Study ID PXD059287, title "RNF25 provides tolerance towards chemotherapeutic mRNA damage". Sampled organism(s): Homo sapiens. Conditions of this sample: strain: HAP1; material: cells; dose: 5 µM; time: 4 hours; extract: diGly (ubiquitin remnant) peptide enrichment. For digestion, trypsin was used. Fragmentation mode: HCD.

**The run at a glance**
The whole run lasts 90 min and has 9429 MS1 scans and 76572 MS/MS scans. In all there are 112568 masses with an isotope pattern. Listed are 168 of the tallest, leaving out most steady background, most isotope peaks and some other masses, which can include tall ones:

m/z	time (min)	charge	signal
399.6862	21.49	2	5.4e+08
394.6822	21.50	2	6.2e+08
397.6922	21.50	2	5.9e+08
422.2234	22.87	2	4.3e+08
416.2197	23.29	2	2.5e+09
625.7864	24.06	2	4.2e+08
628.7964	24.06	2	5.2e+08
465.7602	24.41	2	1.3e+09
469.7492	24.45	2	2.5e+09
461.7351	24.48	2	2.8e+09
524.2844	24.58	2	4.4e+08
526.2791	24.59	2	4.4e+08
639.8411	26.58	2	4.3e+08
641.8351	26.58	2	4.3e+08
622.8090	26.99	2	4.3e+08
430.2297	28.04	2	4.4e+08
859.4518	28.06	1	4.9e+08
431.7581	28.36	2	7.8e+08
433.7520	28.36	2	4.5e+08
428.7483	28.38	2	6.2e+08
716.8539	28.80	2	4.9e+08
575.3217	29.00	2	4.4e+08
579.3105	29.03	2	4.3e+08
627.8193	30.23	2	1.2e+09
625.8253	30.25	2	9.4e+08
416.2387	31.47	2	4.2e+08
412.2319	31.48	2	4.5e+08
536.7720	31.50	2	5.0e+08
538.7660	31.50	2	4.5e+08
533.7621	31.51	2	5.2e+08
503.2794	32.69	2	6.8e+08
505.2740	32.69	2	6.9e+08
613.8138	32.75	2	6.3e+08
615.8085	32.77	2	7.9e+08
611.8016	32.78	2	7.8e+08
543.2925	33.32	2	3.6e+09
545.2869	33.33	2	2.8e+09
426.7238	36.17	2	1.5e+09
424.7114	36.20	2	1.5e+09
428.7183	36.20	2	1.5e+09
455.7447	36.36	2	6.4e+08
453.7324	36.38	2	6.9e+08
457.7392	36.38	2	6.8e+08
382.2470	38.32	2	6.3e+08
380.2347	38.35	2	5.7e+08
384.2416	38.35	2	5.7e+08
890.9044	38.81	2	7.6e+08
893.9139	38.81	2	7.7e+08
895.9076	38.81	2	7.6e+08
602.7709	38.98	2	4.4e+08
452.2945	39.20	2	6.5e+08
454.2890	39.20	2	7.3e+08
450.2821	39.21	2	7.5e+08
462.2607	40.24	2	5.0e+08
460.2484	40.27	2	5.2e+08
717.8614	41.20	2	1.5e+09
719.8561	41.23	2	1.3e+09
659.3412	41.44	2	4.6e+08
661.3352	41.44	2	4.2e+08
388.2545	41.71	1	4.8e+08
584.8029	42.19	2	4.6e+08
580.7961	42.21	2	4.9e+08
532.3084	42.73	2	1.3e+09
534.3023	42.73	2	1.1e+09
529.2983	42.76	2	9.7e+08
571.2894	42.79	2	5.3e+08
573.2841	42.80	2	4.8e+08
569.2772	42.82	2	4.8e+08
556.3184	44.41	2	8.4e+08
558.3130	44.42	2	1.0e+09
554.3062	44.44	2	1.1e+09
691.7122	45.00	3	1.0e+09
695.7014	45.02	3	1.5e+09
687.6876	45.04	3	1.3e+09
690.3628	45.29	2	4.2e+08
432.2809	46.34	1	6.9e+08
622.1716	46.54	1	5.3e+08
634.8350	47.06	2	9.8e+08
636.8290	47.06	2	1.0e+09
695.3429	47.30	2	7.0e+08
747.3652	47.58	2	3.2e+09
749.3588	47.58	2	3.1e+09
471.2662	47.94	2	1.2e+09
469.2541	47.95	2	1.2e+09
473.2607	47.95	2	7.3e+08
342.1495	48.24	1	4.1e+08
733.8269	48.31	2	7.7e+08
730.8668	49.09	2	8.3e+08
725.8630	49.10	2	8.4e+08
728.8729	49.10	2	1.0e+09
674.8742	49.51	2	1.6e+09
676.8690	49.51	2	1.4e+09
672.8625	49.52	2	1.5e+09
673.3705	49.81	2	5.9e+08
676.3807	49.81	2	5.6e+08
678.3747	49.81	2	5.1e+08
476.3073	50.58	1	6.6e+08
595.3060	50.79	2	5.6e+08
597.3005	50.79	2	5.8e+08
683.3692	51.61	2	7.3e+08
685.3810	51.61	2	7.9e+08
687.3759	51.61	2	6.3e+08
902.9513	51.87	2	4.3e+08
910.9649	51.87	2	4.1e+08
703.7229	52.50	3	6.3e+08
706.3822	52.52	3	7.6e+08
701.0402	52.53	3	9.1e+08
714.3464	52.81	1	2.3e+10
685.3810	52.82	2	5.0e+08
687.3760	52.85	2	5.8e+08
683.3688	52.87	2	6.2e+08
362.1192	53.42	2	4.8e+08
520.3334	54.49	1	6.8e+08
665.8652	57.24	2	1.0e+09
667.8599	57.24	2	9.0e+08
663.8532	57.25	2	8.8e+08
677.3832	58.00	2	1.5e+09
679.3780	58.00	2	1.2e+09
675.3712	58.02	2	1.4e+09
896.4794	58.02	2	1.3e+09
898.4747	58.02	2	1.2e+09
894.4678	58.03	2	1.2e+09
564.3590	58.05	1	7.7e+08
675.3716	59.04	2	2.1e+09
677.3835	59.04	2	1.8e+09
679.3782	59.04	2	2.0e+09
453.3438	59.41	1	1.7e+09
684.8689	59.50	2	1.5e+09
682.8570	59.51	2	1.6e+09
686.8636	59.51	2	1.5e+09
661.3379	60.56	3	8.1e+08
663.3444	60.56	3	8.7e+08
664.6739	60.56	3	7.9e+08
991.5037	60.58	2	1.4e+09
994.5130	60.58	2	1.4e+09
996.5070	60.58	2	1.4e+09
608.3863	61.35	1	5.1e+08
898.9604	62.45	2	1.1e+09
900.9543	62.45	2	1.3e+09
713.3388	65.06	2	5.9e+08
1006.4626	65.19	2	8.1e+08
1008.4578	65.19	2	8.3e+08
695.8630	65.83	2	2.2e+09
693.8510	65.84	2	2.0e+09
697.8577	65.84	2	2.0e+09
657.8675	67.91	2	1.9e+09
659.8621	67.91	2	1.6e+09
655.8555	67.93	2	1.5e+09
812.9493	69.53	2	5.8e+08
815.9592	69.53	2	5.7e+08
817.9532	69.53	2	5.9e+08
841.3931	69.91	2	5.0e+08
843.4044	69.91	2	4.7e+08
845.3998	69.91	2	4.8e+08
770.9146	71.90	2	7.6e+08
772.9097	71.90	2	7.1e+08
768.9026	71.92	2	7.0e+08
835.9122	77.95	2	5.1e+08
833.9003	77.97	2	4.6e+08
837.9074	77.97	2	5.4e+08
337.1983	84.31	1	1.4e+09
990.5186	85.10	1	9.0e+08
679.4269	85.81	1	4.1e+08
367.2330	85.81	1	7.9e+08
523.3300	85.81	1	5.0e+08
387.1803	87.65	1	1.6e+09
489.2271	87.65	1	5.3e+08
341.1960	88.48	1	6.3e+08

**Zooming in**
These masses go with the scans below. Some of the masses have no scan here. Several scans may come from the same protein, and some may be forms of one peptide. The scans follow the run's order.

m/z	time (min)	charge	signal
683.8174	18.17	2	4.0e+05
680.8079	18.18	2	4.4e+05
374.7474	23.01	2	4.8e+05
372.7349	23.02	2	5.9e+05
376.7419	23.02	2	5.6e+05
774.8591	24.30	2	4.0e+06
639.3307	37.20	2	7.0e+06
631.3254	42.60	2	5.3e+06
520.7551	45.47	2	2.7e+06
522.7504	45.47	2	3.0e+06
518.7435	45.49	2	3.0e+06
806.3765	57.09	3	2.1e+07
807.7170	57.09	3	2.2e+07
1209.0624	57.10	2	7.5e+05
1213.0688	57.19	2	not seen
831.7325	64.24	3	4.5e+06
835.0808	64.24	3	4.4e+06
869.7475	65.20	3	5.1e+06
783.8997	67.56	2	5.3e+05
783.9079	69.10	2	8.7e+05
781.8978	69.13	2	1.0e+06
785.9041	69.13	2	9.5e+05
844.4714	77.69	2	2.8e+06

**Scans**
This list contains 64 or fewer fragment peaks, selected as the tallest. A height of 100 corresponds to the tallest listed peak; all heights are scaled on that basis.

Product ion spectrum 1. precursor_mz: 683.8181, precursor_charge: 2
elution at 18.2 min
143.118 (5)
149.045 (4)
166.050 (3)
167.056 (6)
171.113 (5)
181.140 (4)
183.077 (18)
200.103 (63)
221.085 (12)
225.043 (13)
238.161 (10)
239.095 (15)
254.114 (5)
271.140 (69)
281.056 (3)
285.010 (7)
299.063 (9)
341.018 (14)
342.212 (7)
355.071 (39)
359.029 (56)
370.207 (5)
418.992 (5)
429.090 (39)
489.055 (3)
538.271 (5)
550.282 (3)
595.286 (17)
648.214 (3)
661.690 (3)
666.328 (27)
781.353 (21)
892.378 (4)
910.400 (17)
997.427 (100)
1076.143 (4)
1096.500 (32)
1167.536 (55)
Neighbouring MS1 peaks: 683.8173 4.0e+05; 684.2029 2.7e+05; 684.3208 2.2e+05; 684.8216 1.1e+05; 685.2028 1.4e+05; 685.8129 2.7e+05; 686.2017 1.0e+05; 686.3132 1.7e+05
Peaks accounted for: y10 (997.427) | b3 (271.140) | b2 (200.103) | y12 (1167.536) | y11 (1096.500) | y7 (666.328) | y8 (781.353) | b2-NH3 (183.077) | y9 (910.400) | y6 (595.286) | y2 (238.161) | a4 (342.212) | int AV (171.113) | b3-NH3 (254.114) | b4 (370.207) | y5 (538.271) | int AV-CO (143.118) | y9-H2O (892.378) | y1 (181.140)
Matches: {"AQAVSEDAGGNEGR[Label:13C(6)]": 0.99}
From: Eukaryotic translation initiation factor 3 subunit B (EIF3B, P55884)

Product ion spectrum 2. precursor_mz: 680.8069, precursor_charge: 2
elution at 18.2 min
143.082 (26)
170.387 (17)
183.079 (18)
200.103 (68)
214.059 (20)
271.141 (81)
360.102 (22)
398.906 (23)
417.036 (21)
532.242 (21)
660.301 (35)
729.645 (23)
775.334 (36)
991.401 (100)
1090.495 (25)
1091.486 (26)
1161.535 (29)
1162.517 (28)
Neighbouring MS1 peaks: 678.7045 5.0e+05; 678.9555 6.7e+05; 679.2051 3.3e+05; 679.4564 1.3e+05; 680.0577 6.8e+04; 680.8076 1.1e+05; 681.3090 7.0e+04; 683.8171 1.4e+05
Compared with scan 1, the neutral mass is about 6.02 Da lighter. Shared peaks include that scan's b2 and b3. Moved by the same mass: scan 1's y5 to 532.242, y7 to 660.301, y8 to 775.334, y10 to 991.401, y11 to 1090.495.
Peaks accounted for: y10 (991.401) | b3 (271.141) | b2 (200.103) | y8 (775.334) | y7 (660.301) | y12 (1161.535) | y11 (1090.495) | y5 (532.242) | b2-NH3 (183.079)
Matches: {"AQAVSEDAGGNEGR": 0.90}
From: Eukaryotic translation initiation factor 3 subunit B (EIF3B, P55884)

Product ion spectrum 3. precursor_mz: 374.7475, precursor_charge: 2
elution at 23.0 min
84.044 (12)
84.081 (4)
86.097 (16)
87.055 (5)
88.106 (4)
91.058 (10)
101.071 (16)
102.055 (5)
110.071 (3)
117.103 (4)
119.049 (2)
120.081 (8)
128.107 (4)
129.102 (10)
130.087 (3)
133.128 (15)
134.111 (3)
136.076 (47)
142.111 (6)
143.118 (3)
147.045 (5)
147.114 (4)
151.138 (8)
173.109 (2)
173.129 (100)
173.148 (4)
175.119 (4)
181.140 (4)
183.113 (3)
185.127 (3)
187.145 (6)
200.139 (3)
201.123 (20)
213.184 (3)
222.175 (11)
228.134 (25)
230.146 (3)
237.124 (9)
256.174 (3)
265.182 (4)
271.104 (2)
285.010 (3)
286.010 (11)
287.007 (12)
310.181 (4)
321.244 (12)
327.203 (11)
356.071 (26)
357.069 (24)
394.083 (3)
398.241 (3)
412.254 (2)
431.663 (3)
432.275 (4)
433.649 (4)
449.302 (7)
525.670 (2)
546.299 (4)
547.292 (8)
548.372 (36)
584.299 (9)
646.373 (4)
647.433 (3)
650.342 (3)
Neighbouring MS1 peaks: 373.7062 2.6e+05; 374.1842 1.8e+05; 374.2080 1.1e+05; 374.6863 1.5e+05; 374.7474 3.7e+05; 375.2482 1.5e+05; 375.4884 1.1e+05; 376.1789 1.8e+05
Peaks accounted for: a2 (173.129) | y5 (548.372) | b2 (201.123) | immonium Q (101.071) | y1-H2O (133.128) | immonium Q-NH3 (84.044) | y3 (321.244) | int VVQ (327.203) | y2 (222.175) | y1 (151.138) | y4 (449.302) | y4-NH3 (432.275) | y1-NH3 (134.111) | int VQVA (398.241) | b2-H2O (183.113) | y6 (647.433)
Matches: {"TVVQVAK[Label:2H(4)]": 0.99}
From: Chitinase domain-containing protein 1 (CHID1, Q9BWS9)

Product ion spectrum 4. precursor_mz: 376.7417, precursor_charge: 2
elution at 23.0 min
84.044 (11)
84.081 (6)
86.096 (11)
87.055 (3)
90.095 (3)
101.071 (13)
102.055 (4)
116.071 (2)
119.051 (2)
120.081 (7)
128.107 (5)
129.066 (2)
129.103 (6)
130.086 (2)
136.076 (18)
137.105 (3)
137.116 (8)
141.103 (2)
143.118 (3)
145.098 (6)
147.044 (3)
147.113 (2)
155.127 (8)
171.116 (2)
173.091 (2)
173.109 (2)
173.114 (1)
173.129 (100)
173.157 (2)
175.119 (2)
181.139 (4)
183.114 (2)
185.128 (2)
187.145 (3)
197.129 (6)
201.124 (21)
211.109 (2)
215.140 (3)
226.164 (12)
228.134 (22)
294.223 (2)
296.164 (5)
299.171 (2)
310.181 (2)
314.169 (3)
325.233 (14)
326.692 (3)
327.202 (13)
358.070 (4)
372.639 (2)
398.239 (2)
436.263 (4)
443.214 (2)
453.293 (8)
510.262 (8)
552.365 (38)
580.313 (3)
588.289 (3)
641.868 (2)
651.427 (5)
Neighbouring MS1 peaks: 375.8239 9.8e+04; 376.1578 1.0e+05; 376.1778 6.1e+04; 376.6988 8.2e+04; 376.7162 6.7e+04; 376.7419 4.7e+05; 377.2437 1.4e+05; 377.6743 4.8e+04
Against scan 3, the neutral mass is about 3.99 Da heavier. Shared peaks include scan 3's b2. Shifted by that mass: that scan's y1 to 155.127, y2 to 226.164, y3 to 325.233, y4 to 453.293, y5 to 552.365.
Peaks accounted for: a2 (173.129) | y5 (552.365) | int VQ (228.134) | b2 (201.124) | y3 (325.233) | immonium Q (101.071) | int VVQ (327.202) | y2 (226.164) | immonium Q-NH3 (84.044) | y4 (453.293) | y1-H2O (137.116) | y1 (155.127) | y6 (651.427) | y4-NH3 (436.263) | b2-H2O (183.114) | int QVA (299.171) | int VQVA (398.239)
Matches: {"TVVQVAK[Label:13C(6)15N(2)]": 0.99}
From: Chitinase domain-containing protein 1 (CHID1, Q9BWS9)

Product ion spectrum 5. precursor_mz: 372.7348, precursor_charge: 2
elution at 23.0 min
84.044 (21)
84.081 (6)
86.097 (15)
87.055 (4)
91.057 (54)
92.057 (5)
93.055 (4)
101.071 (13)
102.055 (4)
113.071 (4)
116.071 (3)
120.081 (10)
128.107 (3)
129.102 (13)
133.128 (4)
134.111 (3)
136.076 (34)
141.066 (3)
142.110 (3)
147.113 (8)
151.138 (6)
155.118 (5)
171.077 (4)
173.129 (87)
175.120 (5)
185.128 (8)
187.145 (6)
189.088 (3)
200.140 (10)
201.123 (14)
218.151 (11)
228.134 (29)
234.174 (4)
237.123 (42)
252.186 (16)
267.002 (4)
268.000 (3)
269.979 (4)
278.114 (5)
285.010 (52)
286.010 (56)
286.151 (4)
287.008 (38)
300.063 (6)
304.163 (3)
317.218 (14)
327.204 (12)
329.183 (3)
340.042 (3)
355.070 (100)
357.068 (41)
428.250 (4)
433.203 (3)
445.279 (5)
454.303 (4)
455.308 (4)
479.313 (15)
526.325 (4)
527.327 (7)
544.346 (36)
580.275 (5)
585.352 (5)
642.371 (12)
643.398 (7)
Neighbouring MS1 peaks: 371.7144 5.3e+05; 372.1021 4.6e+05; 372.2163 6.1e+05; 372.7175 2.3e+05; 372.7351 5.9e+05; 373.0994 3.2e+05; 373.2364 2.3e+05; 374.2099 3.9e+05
Compared with scan 3, this peptide measures about 4.03 Da lighter. Shared peaks include scan 3's b2. Shifted by that mass: that scan's y1 to 147.113, y2 to 218.151, y3 to 317.218, y4 to 445.279, y5 to 544.346.
Peaks accounted for: a2 (173.129) | y5 (544.346) | immonium Q-NH3 (84.044) | b2 (201.123) | y3 (317.218) | immonium Q (101.071) | y1-H2O (129.102) | int VVQ (327.204) | y2 (218.151) | y2-H2O (200.140) | y1 (147.113) | b5 (527.327) | immonium K-NH3 (84.081) | y4 (445.279) | b4 (428.250)
Matches: {"TVVQVAK": 0.95}
From: Chitinase domain-containing protein 1 (CHID1, Q9BWS9)

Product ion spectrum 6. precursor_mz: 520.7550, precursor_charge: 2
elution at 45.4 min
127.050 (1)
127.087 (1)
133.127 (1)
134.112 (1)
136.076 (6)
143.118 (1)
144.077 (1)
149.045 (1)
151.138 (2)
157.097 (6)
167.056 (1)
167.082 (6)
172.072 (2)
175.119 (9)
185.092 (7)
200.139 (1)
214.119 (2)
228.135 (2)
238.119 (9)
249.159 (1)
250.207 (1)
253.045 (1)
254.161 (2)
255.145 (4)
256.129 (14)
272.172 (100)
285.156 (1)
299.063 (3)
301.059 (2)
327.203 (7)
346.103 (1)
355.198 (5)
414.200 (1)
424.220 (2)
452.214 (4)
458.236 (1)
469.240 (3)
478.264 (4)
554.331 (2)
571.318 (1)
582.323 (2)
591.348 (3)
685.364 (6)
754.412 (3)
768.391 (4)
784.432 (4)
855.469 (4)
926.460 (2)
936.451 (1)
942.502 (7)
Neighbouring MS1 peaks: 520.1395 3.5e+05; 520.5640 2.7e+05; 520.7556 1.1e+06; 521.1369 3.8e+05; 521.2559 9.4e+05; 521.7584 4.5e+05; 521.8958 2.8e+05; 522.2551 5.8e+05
Peaks accounted for: immonium Y (136.076) | y3 (478.264) | y4 (591.348) | y5 (754.412) | y1 (151.138) | b2 (172.072) | y7 (926.460) | y2 (250.207) | y1-H2O (133.127) | y1-NH3 (134.112) | a2 (144.077)
Matches: {"NGDYLC[+125.0477]VK[+4.0251]": 0.90}
From: Eukaryotic translation initiation factor 3 subunit B (EIF3B, P55884)

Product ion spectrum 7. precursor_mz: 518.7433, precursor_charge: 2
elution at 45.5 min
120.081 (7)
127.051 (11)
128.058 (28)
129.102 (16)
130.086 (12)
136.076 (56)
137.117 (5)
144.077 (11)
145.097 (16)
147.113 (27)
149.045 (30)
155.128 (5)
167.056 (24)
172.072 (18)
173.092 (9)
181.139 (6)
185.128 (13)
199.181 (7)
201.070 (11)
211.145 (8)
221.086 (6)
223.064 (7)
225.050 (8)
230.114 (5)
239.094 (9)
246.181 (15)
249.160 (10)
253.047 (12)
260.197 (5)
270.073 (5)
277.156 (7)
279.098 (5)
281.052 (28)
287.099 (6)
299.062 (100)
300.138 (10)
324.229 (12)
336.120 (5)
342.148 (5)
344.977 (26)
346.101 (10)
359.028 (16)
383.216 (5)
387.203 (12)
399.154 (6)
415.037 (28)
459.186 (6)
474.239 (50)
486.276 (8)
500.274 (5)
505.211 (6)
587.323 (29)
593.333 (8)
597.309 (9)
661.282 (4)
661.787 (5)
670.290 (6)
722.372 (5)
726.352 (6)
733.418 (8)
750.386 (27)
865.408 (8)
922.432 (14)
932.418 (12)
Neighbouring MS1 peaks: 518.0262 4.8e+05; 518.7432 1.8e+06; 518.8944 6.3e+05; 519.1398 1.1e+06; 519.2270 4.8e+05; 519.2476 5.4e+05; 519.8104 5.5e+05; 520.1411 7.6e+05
Compared with scan 6, this peptide measures about 4.02 Da lighter. The peaks in common include that scan's b2. Shifted by that mass: that scan's y1 to 147.113, y2 to 246.181, y3 to 474.239, y4 to 587.323, y5 to 750.386.
Peaks accounted for: immonium Y (136.076) | y3 (474.239) | y4 (587.323) | y1 (147.113) | y5 (750.386) | b2 (172.072) | y1-H2O (129.102) | y2 (246.181) | y7 (922.432) | y1-NH3 (130.086) | a2 (144.077) | y6 (865.408) | int YLC[+125.0477] (505.211) | b3 (287.099) | b3-NH3 (270.073) | int GDY (336.120)
Matches: {"NGDYLC[+125.0477]VK": 0.90}
From: Eukaryotic translation initiation factor 3 subunit B (EIF3B, P55884)

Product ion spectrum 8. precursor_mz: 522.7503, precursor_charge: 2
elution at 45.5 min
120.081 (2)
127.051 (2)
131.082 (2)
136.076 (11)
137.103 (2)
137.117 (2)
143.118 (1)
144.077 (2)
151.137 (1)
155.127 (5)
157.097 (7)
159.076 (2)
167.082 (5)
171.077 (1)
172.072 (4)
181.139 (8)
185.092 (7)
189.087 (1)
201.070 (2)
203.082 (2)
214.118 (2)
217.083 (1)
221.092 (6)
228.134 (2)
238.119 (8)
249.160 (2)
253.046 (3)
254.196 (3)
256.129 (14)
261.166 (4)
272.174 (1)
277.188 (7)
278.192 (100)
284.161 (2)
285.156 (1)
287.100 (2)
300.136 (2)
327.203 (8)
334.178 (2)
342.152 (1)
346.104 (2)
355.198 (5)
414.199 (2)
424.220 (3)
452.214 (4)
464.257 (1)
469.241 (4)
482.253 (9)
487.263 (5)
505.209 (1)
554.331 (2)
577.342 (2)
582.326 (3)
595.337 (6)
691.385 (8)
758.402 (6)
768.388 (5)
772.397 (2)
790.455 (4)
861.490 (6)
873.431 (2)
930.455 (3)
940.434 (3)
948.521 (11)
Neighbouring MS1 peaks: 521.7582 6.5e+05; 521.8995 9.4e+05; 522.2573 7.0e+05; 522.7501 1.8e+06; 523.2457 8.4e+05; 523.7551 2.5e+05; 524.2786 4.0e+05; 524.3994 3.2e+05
Relative to scan 7, this peptide measures about 8.01 Da heavier. The peaks in common include scan 7's b2 and b3. Moved by the same mass: scan 7's y1 to 155.127, y2 to 254.196, y3 to 482.253, y4 to 595.337, y5 to 758.402.
Peaks accounted for: immonium Y (136.076) | y3 (482.253) | y4 (595.337) | y5 (758.402) | y1 (155.127) | b2 (172.072) | y2 (254.196) | y7 (930.455) | a2 (144.077) | y1-H2O (137.117) | y6 (873.431) | b3 (287.100)
Matches: {"NGDYLC[+125.0477]VK[+8.0142]": 0.90}
From: Eukaryotic translation initiation factor 3 subunit B (EIF3B, P55884)

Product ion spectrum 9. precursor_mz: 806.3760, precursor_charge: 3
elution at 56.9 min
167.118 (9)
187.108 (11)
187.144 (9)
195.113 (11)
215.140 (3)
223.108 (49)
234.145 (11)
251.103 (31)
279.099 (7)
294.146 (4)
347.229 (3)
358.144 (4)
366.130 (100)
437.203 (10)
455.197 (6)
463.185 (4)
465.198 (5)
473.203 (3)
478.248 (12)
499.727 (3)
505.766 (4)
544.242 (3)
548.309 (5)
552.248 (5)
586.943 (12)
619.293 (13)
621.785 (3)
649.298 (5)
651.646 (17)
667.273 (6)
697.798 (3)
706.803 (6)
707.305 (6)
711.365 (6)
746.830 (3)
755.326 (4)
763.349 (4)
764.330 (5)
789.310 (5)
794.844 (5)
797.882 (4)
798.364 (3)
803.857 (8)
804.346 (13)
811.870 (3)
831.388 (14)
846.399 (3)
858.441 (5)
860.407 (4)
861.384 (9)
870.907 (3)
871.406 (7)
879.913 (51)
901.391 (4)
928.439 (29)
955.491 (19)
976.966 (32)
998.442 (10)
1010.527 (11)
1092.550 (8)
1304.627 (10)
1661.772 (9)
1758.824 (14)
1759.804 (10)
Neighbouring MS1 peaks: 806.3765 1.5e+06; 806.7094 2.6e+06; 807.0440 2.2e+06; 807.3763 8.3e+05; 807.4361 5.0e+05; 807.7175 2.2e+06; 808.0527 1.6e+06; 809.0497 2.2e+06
Peaks accounted for: b3 (366.130) | y15++ (879.913) | a2 (223.108) | y17++ (976.966) | b2 (251.103) | y16++ (928.439) | y8 (955.491) | y15 (1758.824) | y14++ (831.388) | y8++ (478.248) | int PP (195.113) | y2 (234.145) | y11 (1304.627) | a4 (437.203) | y14 (1661.772) | int PP-CO (167.118) | y9 (1092.550) | int YD (279.099) | y15-NH3++ (871.406) | int PPMEPD (667.273) | int PPME (455.197) | y6 (711.365) | y5 (548.309) | int PPPPME (649.298) | b4 (465.198) | int PPPME (552.248) | y7 (858.441) | int PME (358.144) | y15-H2O++ (870.907) | b5-H2O (544.242) | y3 (347.229)
Matches: {"SYDVPPPPMEPDHPFYSNISK": 0.99}
From: Phosphoglycerate mutase 1 (PGAM1, P18669) (or a close relative)

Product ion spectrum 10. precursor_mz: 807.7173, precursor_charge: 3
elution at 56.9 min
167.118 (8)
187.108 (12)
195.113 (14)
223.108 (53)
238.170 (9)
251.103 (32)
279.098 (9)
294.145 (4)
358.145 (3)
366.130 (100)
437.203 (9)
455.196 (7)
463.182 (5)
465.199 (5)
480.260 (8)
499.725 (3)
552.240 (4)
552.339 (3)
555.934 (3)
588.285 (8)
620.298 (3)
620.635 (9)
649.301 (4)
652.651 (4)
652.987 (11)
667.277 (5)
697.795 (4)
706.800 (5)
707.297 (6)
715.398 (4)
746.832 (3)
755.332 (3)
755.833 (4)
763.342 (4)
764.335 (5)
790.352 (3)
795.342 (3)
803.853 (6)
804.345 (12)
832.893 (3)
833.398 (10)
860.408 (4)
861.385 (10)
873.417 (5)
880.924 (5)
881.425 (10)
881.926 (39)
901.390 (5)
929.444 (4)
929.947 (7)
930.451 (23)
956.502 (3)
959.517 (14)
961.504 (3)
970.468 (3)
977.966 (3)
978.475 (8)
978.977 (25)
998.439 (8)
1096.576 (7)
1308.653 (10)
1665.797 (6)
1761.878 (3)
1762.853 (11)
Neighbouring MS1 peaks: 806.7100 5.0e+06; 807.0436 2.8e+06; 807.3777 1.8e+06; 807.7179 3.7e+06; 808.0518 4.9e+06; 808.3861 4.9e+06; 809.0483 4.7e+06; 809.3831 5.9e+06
Relative to scan 9, this peptide measures about 4.02 Da heavier. Shared peaks include that scan's b2, b3 and b4. Shifted by that mass, divided by the ion's charge: scan 9's y2 to 238.170, y6 to 715.398, y8 to 959.517, y8++ to 480.260, y9 to 1096.576.
Peaks accounted for: b3 (366.130) | a2 (223.108) | y15++ (881.926) | b2 (251.103) | y17++ (978.977) | y16++ (930.451) | y8 (959.517) | int PP (195.113) | y15 (1762.853) | y14++ (833.398) | y11 (1308.653) | a4 (437.203) | y2 (238.170) | int YD (279.098) | int PP-CO (167.118) | y8++ (480.260) | y9 (1096.576) | int PPME (455.196) | y14 (1665.797) | int PPMEPD (667.277) | b4 (465.199) | y15-NH3++ (873.417) | y6 (715.398) | int PPPPME (649.301) | int PME (358.145) | y17-NH3++ (970.468)
Matches: {"SYDVPPPPMEPDHPFYSNISK[Label:2H(4)]": 0.99}
From: Phosphoglycerate mutase 1 (PGAM1, P18669) (or a close relative)

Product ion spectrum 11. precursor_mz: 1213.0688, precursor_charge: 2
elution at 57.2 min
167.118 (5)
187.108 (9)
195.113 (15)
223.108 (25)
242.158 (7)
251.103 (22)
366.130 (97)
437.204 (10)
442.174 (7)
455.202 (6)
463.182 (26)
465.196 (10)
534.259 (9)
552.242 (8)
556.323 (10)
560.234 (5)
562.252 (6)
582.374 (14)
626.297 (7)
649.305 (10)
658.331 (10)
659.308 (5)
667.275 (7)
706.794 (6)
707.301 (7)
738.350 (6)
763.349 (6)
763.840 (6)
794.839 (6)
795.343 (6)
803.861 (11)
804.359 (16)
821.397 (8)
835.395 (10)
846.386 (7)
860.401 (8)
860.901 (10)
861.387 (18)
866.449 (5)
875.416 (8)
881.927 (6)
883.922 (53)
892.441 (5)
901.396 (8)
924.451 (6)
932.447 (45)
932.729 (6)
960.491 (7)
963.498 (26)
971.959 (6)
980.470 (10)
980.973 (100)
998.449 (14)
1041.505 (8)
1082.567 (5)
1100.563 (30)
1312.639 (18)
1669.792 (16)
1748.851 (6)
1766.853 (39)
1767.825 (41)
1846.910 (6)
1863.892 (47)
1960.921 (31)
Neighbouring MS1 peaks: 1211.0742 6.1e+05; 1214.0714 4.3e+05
Against scan 9, the neutral mass is about 8.02 Da heavier. Shared peaks include that scan's b2, b3 and b4. Shifted by that mass: scan 9's y2 to 242.158, y5 to 556.323, y7 to 866.449, y8 to 963.498, y9 to 1100.563.
Peaks accounted for: y17++ (980.973) | b3 (366.130) | y15++ (883.922) | y16 (1863.892) | y16++ (932.447) | y15 (1766.853) | y17 (1960.921) | y9 (1100.563) | y8 (963.498) | a2 (223.108) | b2 (251.103) | y11 (1312.639) | y14 (1669.792) | int PP (195.113) | y5 (556.323) | y14++ (835.395) | b4 (465.196) | a4 (437.204) | int PPPPME (649.305) | a5 (534.259) | y15-NH3++ (875.416) | y2 (242.158) | int PPMEPD (667.275) | b5 (562.252) | y15-H2O (1748.851) | b7-H2O (738.350) | y17-H2O++ (971.959) | y9-H2O (1082.567) | y7 (866.449) | int PP-CO (167.118) | b6 (659.308)
Matches: {"SYDVPPPPMEPDHPFYSNISK[Label:13C(6)15N(2)]": 0.99}
From: Phosphoglycerate mutase 1 (PGAM1, P18669) (or a close relative)

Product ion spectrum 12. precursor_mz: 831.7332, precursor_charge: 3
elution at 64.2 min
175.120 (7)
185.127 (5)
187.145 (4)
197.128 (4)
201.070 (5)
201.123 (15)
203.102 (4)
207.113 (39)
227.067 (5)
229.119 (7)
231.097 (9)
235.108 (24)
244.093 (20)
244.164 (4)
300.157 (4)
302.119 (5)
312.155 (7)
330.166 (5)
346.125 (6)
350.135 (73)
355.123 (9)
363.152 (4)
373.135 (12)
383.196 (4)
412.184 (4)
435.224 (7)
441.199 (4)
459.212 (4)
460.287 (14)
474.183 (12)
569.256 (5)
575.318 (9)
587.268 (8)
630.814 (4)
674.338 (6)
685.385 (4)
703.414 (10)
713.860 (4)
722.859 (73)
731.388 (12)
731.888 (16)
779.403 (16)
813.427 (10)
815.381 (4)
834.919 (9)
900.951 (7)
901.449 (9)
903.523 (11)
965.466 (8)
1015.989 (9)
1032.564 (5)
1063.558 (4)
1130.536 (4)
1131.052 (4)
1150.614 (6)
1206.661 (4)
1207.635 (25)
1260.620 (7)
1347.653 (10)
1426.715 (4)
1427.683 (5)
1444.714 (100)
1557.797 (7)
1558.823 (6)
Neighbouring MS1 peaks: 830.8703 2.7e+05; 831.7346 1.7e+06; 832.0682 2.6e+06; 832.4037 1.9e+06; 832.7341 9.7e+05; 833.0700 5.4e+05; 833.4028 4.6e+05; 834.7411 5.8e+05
Peaks accounted for: y12 (1444.714) | y12++ (722.859) | b3 (350.135) | a2 (207.113) | b2 (235.108) | int DQ (244.093) | y13++ (779.403) | int SL (201.123) | y4 (460.287) | int EDQ (373.135) | int TEDQ (474.183) | y8 (903.523) | y11 (1347.653) | y6 (703.414) | y15++ M+1 (901.449) | y5 (575.318) | y17++ (1015.989) | int TE (231.097) | y14-NH3++ (834.919) | int EDQ-H2O (355.123) | y16++ (965.466) | int DLT-H2O (312.155) | int DL (229.119) | y10 (1260.620) | y13 (1557.797) | y1 (175.120) | y15++ (900.951) | int TED (346.125) | y11++ (674.338) | y12-NH3 (1427.683) | y9 (1032.564) | int DLT (330.166) | int IA (185.127) | int TE-CO (203.102) | y10++ (630.814) | y12-H2O++ (713.860) | int ADL (300.157) | int DLTE (459.212) | y12-H2O (1426.715)
Matches: {"YADLTEDQLPSC[+125.0477]ESLKDTIAR": 0.90}
From: Phosphoglycerate mutase 1 (PGAM1, P18669)

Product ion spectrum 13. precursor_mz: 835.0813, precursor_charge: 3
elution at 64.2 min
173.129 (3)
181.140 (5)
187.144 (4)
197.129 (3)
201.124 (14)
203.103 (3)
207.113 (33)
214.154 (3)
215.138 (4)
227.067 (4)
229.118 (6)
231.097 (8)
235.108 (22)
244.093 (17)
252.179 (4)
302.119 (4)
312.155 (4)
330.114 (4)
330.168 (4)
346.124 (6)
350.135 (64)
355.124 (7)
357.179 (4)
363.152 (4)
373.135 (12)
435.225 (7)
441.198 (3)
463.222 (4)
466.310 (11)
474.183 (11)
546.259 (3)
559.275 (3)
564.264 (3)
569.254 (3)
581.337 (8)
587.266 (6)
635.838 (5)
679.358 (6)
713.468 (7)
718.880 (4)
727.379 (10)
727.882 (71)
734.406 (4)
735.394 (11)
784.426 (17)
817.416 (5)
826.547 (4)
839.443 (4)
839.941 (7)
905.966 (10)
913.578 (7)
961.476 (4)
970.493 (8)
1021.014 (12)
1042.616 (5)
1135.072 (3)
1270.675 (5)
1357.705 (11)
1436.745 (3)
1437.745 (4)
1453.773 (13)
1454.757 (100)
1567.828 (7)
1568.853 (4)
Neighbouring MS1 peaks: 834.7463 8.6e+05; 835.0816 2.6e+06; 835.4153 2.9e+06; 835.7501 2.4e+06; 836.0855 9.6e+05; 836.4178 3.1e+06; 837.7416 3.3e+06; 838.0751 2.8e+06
Against scan 12, the neutral mass is about 10.04 Da heavier. Recurring here: that scan's b2 and b3. Moved by the same mass, divided by the ion's charge: scan 12's y8 to 913.578, y9 to 1042.616, y10 to 1270.675, y10++ to 635.838, y11 to 1357.705.
Peaks accounted for: y12 (1454.757) | y12++ (727.882) | b3 (350.135) | a2 (207.113) | b2 (235.108) | y13++ (784.426) | int DQ (244.093) | int SL (201.124) | y17++ (1021.014) | int EDQ (373.135) | y11 (1357.705) | int TEDQ (474.183) | y4 (466.310) | y15++ (905.966) | y16++ (970.493) | int TE (231.097) | y5 (581.337) | y13 (1567.828) | y8 (913.578) | a4 (435.225) | y14-NH3++ (839.941) | int EDQ-H2O (355.124) | int DL (229.118) | int TED (346.124) | y11++ (679.358) | y1 (181.140) | y9 (1042.616) | y10 (1270.675) | y10++ (635.838) | y12-H2O++ (718.880) | int DLT-H2O (312.155) | y2 (252.179) | int LT-CO (187.144) | int DLT (330.168) | y12-NH3 (1437.745) | y7 (826.547) | int DQL (357.179) | b4 (463.222) | y16-H2O++ (961.476) | int LT (215.138) | y14-H2O++ (839.443) | int SL-CO (173.129) | int LT-H2O (197.129) | y12-H2O (1436.745) | b5 (564.264) | y19++ (1135.072) | b5-H2O (546.259) | int TE-CO (203.103)
Matches: {"YADLTEDQLPSC[+125.0477]ESLK[+4.0251]DTIAR[+6.0201]": 0.90}
From: Phosphoglycerate mutase 1 (PGAM1, P18669)

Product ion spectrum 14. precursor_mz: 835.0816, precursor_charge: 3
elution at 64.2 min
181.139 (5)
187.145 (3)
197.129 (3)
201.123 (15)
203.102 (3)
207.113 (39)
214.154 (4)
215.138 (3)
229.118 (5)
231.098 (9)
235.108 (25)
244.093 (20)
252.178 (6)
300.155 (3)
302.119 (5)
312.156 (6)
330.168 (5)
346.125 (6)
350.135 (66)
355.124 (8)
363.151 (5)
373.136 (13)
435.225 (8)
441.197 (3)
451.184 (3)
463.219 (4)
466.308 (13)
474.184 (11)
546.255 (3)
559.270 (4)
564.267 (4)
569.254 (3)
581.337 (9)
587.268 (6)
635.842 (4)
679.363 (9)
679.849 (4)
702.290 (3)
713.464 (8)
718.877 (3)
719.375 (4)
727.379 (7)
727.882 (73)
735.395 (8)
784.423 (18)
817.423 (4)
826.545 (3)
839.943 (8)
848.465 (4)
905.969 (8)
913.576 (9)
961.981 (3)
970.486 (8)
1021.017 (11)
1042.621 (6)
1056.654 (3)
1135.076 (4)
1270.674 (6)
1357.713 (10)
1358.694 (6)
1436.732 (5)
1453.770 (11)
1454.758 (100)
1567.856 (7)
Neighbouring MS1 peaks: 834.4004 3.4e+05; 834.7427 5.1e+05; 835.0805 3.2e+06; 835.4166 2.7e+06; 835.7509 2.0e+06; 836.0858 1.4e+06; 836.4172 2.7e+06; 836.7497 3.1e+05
Same precursor as scan 13 and at about the same time. Shared peaks include scan 13's y12, y12++, y13, y13++, y15++, y16++, y17++ and y19++.
Peaks accounted for: y12 (1454.758) | y12++ (727.882) | b3 (350.135) | a2 (207.113) | b2 (235.108) | int DQ (244.093) | y13++ (784.423) | int SL (201.123) | int EDQ (373.136) | y4 (466.308) | y17++ (1021.017) | int TEDQ (474.184) | y11 (1357.713) | y8 (913.576) | int TE (231.098) | y5 (581.337) | y11++ (679.363) | a4 (435.225) | y6 (713.464) | y15++ (905.969) | int EDQ-H2O (355.124) | y14-NH3++ (839.943) | y16++ (970.486) | y13 (1567.856) | y9 (1042.621) | y10 (1270.674) | int DLT-H2O (312.156) | int TED (346.125) | y2 (252.178) | y1 (181.139) | int DL (229.118) | int DLT (330.168) | y12-H2O (1436.732) | y10++ (635.842) | y12-NH3++ (719.375) | b4 (463.219) | y19++ (1135.076) | y14++ (848.465) | b5 (564.267) | int TE-CO (203.102) | y7 (826.545) | y12-H2O++ (718.877) | y16-NH3++ (961.981) | int LT-H2O (197.129) | int ADL (300.155) | int LT (215.138) | int LT-CO (187.145) | b5-H2O (546.255)
Matches: {"YADLTEDQLPSC[+125.0477]ESLK[+4.0251]DTIAR[+6.0201]": 0.90}
From: Phosphoglycerate mutase 1 (PGAM1, P18669)

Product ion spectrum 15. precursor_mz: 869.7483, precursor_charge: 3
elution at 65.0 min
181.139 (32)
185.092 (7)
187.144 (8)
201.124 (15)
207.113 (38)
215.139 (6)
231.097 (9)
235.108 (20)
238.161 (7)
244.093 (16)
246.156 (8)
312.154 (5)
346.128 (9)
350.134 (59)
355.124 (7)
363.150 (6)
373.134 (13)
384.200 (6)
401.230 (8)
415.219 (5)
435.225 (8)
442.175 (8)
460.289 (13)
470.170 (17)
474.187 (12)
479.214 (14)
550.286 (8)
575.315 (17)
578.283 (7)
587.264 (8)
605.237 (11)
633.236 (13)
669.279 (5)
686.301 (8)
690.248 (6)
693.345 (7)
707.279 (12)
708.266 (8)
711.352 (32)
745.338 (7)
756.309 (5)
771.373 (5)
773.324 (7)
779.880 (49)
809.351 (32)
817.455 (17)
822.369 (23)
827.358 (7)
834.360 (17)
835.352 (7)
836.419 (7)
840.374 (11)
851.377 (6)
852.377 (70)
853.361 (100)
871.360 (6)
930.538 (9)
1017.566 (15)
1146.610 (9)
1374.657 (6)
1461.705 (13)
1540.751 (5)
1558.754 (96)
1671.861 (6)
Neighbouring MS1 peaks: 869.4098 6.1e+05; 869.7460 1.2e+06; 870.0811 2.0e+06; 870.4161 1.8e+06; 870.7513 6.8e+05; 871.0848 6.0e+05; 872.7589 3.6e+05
Compared with scan 12, this peptide measures about 114.05 Da heavier. The peaks in common include scan 12's b2, b3, y4 and y5. Moved by the same mass: scan 12's y6 to 817.455, y8 to 1017.566, y9 to 1146.610, y10 to 1374.657, y11 to 1461.705.
Peaks accounted for: y12 (1558.754) | b3 (350.134) | y12++ (779.880) | a2 (207.113) | b2 (235.108) | y6 (817.455) | y5 (575.315) | y8 (1017.566) | y11 (1461.705) | int EDQ (373.134) | y4 (460.289) | int TEDQ (474.187) | y9 (1146.610) | int TED (346.128) | y7 (930.538) | y2 (246.156) | y13++ (836.419) | int EDQ-H2O (355.124) | y10 (1374.657) | y12-NH3++ (771.373) | y12-H2O (1540.751)
Matches: {"YADLTEDQLPSC[+125.0477]ESLK[+114.0429]DTIAR": 0.90}
From: Phosphoglycerate mutase 1 (PGAM1, P18669)

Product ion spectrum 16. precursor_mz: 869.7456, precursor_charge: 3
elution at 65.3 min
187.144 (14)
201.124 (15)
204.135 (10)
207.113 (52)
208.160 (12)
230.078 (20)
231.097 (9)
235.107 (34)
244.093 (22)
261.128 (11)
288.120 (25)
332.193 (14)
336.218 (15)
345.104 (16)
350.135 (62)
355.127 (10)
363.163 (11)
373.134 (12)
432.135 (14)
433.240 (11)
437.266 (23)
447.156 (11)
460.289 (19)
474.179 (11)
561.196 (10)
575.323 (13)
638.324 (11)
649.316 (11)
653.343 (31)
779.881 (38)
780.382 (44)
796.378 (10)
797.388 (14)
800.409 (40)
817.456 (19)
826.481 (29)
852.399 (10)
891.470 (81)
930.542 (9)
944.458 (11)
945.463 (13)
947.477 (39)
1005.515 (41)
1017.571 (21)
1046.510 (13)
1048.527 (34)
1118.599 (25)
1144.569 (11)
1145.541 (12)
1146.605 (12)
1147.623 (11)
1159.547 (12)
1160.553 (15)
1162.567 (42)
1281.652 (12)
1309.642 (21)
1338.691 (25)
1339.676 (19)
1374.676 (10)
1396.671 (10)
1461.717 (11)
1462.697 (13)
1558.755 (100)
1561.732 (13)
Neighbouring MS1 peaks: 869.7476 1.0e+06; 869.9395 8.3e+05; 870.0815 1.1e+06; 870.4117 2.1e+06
The same precursor as scan 15 and at about the same time. Recurring here: that scan's y6, y7, y8, y9, y10, y11, y12 and y12++.
Peaks accounted for: y12 (1558.755) | b3 (350.135) | a2 (207.113) | y12++ M+1 (780.382) | y12++ (779.881) | b2 (235.107) | y8 (1017.571) | y4 (460.289) | y6 (817.456) | y5 (575.323) | int EDQ (373.134) | y9 (1146.605) | y11 (1461.717) | y10 (1374.676) | int EDQ-H2O (355.127) | y7 (930.542)
Matches: {"YADLTEDQLPSC[+125.0477]ESLK[+114.0429]DTIAR": 0.90}
From: Phosphoglycerate mutase 1 (PGAM1, P18669)
Likely also present: TGELGYLNPGVFTQSR (2+, m/z 869.94): b3 (288.120) | y5 (638.324) | y8 (891.470) | b9 (945.463) | y9 (1005.515) | y10 (1118.599) | y12 (1338.691)

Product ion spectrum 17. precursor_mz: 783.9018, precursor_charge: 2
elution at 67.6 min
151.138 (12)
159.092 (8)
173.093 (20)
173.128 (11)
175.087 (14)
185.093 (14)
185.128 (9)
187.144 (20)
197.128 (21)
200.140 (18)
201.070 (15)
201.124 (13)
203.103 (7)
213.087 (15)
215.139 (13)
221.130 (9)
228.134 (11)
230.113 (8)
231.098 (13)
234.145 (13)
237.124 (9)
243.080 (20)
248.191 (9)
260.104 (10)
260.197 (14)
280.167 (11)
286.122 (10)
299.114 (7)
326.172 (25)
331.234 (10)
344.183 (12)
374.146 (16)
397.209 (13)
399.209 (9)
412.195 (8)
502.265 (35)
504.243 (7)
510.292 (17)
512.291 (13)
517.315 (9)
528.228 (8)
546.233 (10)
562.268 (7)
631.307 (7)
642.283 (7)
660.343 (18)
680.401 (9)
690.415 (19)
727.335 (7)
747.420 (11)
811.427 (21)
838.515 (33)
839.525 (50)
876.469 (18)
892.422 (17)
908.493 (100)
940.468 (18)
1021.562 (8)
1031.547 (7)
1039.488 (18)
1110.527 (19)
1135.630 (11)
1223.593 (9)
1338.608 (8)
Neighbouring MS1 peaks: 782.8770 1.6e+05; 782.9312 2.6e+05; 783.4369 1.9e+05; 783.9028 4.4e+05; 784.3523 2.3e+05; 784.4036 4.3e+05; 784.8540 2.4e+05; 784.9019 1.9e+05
Peaks accounted for: y5 (502.265) | b3-H2O (326.172) | y10 (1110.527) | y12-NH3++ (660.343) | y9 (1039.488) | b5-H2O (510.292) | y8 (892.422) | b2-H2O (213.087) | b2 (231.098) | y2 (234.145) | b3 (344.183) | immonium W (159.092) | y6 (631.307) | a2 (203.103)
Matches: {"ETIIAFAW[Trp->Kynurenin]EPNGSK": 0.90}
From: Eukaryotic translation initiation factor 3 subunit B (EIF3B, P55884)

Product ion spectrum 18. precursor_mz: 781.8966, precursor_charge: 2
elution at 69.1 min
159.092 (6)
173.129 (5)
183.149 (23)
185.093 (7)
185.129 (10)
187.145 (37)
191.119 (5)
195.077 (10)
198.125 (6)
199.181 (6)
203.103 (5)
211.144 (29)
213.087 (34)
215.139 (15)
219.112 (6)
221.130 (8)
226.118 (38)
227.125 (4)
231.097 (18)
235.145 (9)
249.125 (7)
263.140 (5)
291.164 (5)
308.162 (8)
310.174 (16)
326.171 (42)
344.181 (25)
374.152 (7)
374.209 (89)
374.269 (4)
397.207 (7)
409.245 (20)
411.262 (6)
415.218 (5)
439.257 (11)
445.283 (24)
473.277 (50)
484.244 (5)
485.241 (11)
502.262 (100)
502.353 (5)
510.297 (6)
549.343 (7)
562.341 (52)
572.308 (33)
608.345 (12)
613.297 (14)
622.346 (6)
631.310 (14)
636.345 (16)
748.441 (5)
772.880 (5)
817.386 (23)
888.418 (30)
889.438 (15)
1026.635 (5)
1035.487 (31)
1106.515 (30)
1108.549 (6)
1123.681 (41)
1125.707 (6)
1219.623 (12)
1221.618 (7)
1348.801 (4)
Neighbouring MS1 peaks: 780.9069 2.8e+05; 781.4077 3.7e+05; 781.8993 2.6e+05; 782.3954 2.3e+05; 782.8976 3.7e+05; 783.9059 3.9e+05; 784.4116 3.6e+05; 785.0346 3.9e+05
Compared with scan 17, the neutral mass is about 4.01 Da lighter. Recurring here: that scan's b2, b3, y5 and y6. Moved by the same mass: that scan's y8 to 888.418, y9 to 1035.487, y10 to 1106.515.
Peaks accounted for: y5 (502.262) | b3-H2O (326.171) | b2-H2O (213.087) | y9 (1035.487) | y10 (1106.515) | y8 (888.418) | b3 (344.181) | int IIAF (445.283) | y7 (817.386) | b2 (231.097) | y6-H2O (613.297) | y6 (631.310) | y11 (1219.623) | b4-H2O (439.257) | y5-NH3 (485.241) | b5-H2O (510.297) | immonium W (159.092) | y3 (291.164) | y5-H2O (484.244) | precursor-H2O++ (772.880) | a2 (203.103)
Matches: {"ETIIAFAWEPNGSK": 0.99}
From: Eukaryotic translation initiation factor 3 subunit B (EIF3B, P55884)

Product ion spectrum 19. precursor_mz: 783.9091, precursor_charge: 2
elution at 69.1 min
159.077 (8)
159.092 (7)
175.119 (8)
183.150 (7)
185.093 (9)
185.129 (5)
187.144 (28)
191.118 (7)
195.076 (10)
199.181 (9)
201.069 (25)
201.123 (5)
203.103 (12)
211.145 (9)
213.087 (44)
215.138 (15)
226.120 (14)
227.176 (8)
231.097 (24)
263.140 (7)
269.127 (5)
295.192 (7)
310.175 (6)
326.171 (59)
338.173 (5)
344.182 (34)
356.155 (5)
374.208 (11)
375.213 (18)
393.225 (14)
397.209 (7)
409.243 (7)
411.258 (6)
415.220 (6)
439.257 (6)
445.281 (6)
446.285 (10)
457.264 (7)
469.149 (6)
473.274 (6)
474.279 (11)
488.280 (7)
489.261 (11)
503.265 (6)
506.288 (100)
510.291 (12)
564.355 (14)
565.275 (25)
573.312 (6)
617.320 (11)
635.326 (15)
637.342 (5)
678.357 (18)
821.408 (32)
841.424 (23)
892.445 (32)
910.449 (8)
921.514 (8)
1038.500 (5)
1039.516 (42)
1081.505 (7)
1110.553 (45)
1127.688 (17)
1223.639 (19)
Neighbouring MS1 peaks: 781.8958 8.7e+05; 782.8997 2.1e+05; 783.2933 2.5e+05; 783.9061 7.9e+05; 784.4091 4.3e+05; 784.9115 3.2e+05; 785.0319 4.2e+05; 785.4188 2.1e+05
Against scan 18, this peptide measures about 4.02 Da heavier. Shared peaks include that scan's b2 and b3. Shifted by that mass: that scan's y3 to 295.192, y5 to 506.288, y6 to 635.326, y7 to 821.408, y8 to 892.445.
Peaks accounted for: y5 (506.288) | b3-H2O (326.171) | y10 (1110.553) | b2-H2O (213.087) | y9 (1039.516) | b3 (344.182) | y7 (821.408) | y8 (892.445) | int TI-CO (187.144) | b2 (231.097) | y11 (1223.639) | y6 (635.326) | int TI (215.138) | a2 (203.103) | b5-H2O (510.291) | y6-H2O (617.320) | y5-NH3 (489.261) | int II-CO (199.181) | int II (227.176) | y3 (295.192) | b4 (457.264) | y5-H2O (488.280) | immonium W (159.092) | b4-H2O (439.257) | int IIAF (445.281) | int PNGS (356.155) | int IA (185.129) | int PNG (269.127)
Matches: {"ETIIAFAWEPNGSK[Label:2H(4)]": 0.99}
From: Eukaryotic translation initiation factor 3 subunit B (EIF3B, P55884)

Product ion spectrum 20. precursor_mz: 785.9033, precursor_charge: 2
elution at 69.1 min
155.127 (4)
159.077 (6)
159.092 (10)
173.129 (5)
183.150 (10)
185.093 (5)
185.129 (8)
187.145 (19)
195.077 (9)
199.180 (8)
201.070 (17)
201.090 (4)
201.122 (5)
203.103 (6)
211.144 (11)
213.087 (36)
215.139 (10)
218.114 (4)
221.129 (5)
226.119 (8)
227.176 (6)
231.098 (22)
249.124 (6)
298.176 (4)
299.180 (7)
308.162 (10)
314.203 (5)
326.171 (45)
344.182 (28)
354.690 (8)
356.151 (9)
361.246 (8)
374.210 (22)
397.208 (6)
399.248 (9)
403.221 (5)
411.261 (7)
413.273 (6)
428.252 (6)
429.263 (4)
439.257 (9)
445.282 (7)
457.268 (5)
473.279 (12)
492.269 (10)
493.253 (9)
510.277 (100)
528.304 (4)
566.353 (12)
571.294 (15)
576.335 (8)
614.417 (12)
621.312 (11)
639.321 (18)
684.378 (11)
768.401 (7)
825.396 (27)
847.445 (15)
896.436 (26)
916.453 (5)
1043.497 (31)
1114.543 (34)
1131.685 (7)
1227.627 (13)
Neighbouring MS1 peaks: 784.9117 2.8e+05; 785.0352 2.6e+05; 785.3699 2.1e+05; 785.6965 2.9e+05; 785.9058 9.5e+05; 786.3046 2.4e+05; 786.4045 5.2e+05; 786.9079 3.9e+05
Compared with scan 18, this peptide measures about 8.01 Da heavier. Recurring here: scan 18's b2 and b3. Shifted by that mass: scan 18's y3 to 299.180, y5 to 510.277, y6 to 639.321, y7 to 825.396, y8 to 896.436.
Peaks accounted for: y5 (510.277) | b3-H2O (326.171) | b2-H2O (213.087) | y10 (1114.543) | y9 (1043.497) | b3 (344.182) | y7 (825.396) | y8 (896.436) | b2 (231.098) | int TI-CO (187.145) | y6 (639.321) | y11 (1227.627) | y6-H2O (621.312) | int TI (215.139) | y5-H2O (492.269) | immonium W (159.092) | y5-NH3 (493.253) | b4-H2O (439.257) | int II-CO (199.180) | int IA (185.129) | y3 (299.180) | int IIAF (445.282) | a2 (203.103) | int II (227.176) | b4 (457.268) | b5 (528.304) | y1 (155.127)
Matches: {"ETIIAFAWEPNGSK[Label:13C(6)15N(2)]": 0.99}
From: Eukaryotic translation initiation factor 3 subunit B (EIF3B, P55884)

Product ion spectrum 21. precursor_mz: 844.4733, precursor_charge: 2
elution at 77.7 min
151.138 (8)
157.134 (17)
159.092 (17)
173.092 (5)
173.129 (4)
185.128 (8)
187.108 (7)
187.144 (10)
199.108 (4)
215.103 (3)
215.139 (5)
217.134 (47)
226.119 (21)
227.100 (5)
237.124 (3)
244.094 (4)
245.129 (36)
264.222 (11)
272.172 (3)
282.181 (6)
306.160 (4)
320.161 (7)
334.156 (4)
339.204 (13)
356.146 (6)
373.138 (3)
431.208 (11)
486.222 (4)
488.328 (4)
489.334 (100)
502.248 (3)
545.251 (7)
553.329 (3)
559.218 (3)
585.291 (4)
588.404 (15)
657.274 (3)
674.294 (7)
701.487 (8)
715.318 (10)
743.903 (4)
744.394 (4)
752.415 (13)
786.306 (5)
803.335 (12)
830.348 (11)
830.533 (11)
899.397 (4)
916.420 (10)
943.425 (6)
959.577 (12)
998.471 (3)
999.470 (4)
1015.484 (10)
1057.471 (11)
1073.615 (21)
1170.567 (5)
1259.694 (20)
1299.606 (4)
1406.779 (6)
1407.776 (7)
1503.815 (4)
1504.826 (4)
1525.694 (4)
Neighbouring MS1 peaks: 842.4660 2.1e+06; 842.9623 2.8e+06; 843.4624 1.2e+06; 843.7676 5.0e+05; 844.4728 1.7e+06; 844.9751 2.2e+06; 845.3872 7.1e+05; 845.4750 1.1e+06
Peaks accounted for: y4 (489.334) | int PF-CO (217.134) | int PF (245.129) | y9 (1073.615) | int PQ (226.119) | y10 (1259.694) | immonium W (159.092) | a2 (157.134) | y5 (588.404) | y12++ (752.415) | int PQI (339.204) | y8 (959.577) | int PFWNEE (803.335) | int PFW (431.208) | y7 (830.533) | y2 (264.222) | y1 (151.138) | b2 (185.128) | y6 (701.487) | int PFWNE (674.294) | y11 M+1 (1407.776) | int PFWN (545.251) | y11 (1406.779) | b3 (282.181) | y12 M+1 (1504.826) | int FW-CO (306.160) | y12 (1503.815) | int FW (334.156) | int NE (244.094) | int NEEI (486.222) | y12-NH3++ (743.903) | int WNEE (559.218) | int NEE (373.138)
Matches: {"ALPFWNEEIVPQIK[Label:2H(4)]": 0.99}
From: Phosphoglycerate mutase 1 (PGAM1, P18669) (or a close relative)

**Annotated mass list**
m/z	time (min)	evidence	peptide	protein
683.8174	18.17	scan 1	AQAVSEDAGGNEGR[Label:13C(6)]	EIF3B
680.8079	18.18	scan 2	AQAVSEDAGGNEGR	EIF3B
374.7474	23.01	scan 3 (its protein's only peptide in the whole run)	TVVQVAK[Label:2H(4)]	CHID1 (rests on one peptide)
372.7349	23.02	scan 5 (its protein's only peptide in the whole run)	TVVQVAK	CHID1 (rests on one peptide)
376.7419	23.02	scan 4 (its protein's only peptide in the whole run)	TVVQVAK[Label:13C(6)15N(2)]	CHID1 (rests on one peptide)
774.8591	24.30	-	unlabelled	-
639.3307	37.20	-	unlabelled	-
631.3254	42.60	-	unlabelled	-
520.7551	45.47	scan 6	NGDYLC[+125.0477]VK[+4.0251]	EIF3B
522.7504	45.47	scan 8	NGDYLC[+125.0477]VK[+8.0142]	EIF3B
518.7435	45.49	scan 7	NGDYLC[+125.0477]VK	EIF3B
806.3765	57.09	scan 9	SYDVPPPPMEPDHPFYSNISK	PGAM1 (or a close relative)
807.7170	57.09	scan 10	SYDVPPPPMEPDHPFYSNISK[Label:2H(4)]	PGAM1 (or a close relative)
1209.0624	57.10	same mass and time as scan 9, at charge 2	SYDVPPPPMEPDHPFYSNISK	PGAM1 (or a close relative)
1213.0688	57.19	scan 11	SYDVPPPPMEPDHPFYSNISK[Label:13C(6)15N(2)]	PGAM1 (or a close relative)
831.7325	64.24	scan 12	YADLTEDQLPSC[+125.0477]ESLKDTIAR	PGAM1
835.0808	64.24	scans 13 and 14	YADLTEDQLPSC[+125.0477]ESLK[+4.0251]DTIAR[+6.0201]	PGAM1
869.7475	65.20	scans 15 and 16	YADLTEDQLPSC[+125.0477]ESLK[+114.0429]DTIAR	PGAM1
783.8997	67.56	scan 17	ETIIAFAW[Trp->Kynurenin]EPNGSK	EIF3B
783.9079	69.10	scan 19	ETIIAFAWEPNGSK[Label:2H(4)]	EIF3B
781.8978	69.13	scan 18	ETIIAFAWEPNGSK	EIF3B
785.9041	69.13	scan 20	ETIIAFAWEPNGSK[Label:13C(6)15N(2)]	EIF3B
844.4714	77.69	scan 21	ALPFWNEEIVPQIK[Label:2H(4)]	PGAM1 (or a close relative)

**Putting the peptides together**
- Scans 1, 2, 6, 7, 8, 17, 18, 19 and 20: 3 peptides of Eukaryotic translation initiation factor 3 subunit B (EIF3B, P55884). These scans cover residues 121-134, 522-529 and 563-576 of its 814 residues.
- Scans 9, 10, 11, 12, 13, 14, 15, 16 and 21: 3 peptides of Phosphoglycerate mutase 1 (PGAM1, P18669). These scans cover residues 118-138 and 142-176 of its 254 residues. 2 of the peptides could also come from a close relative.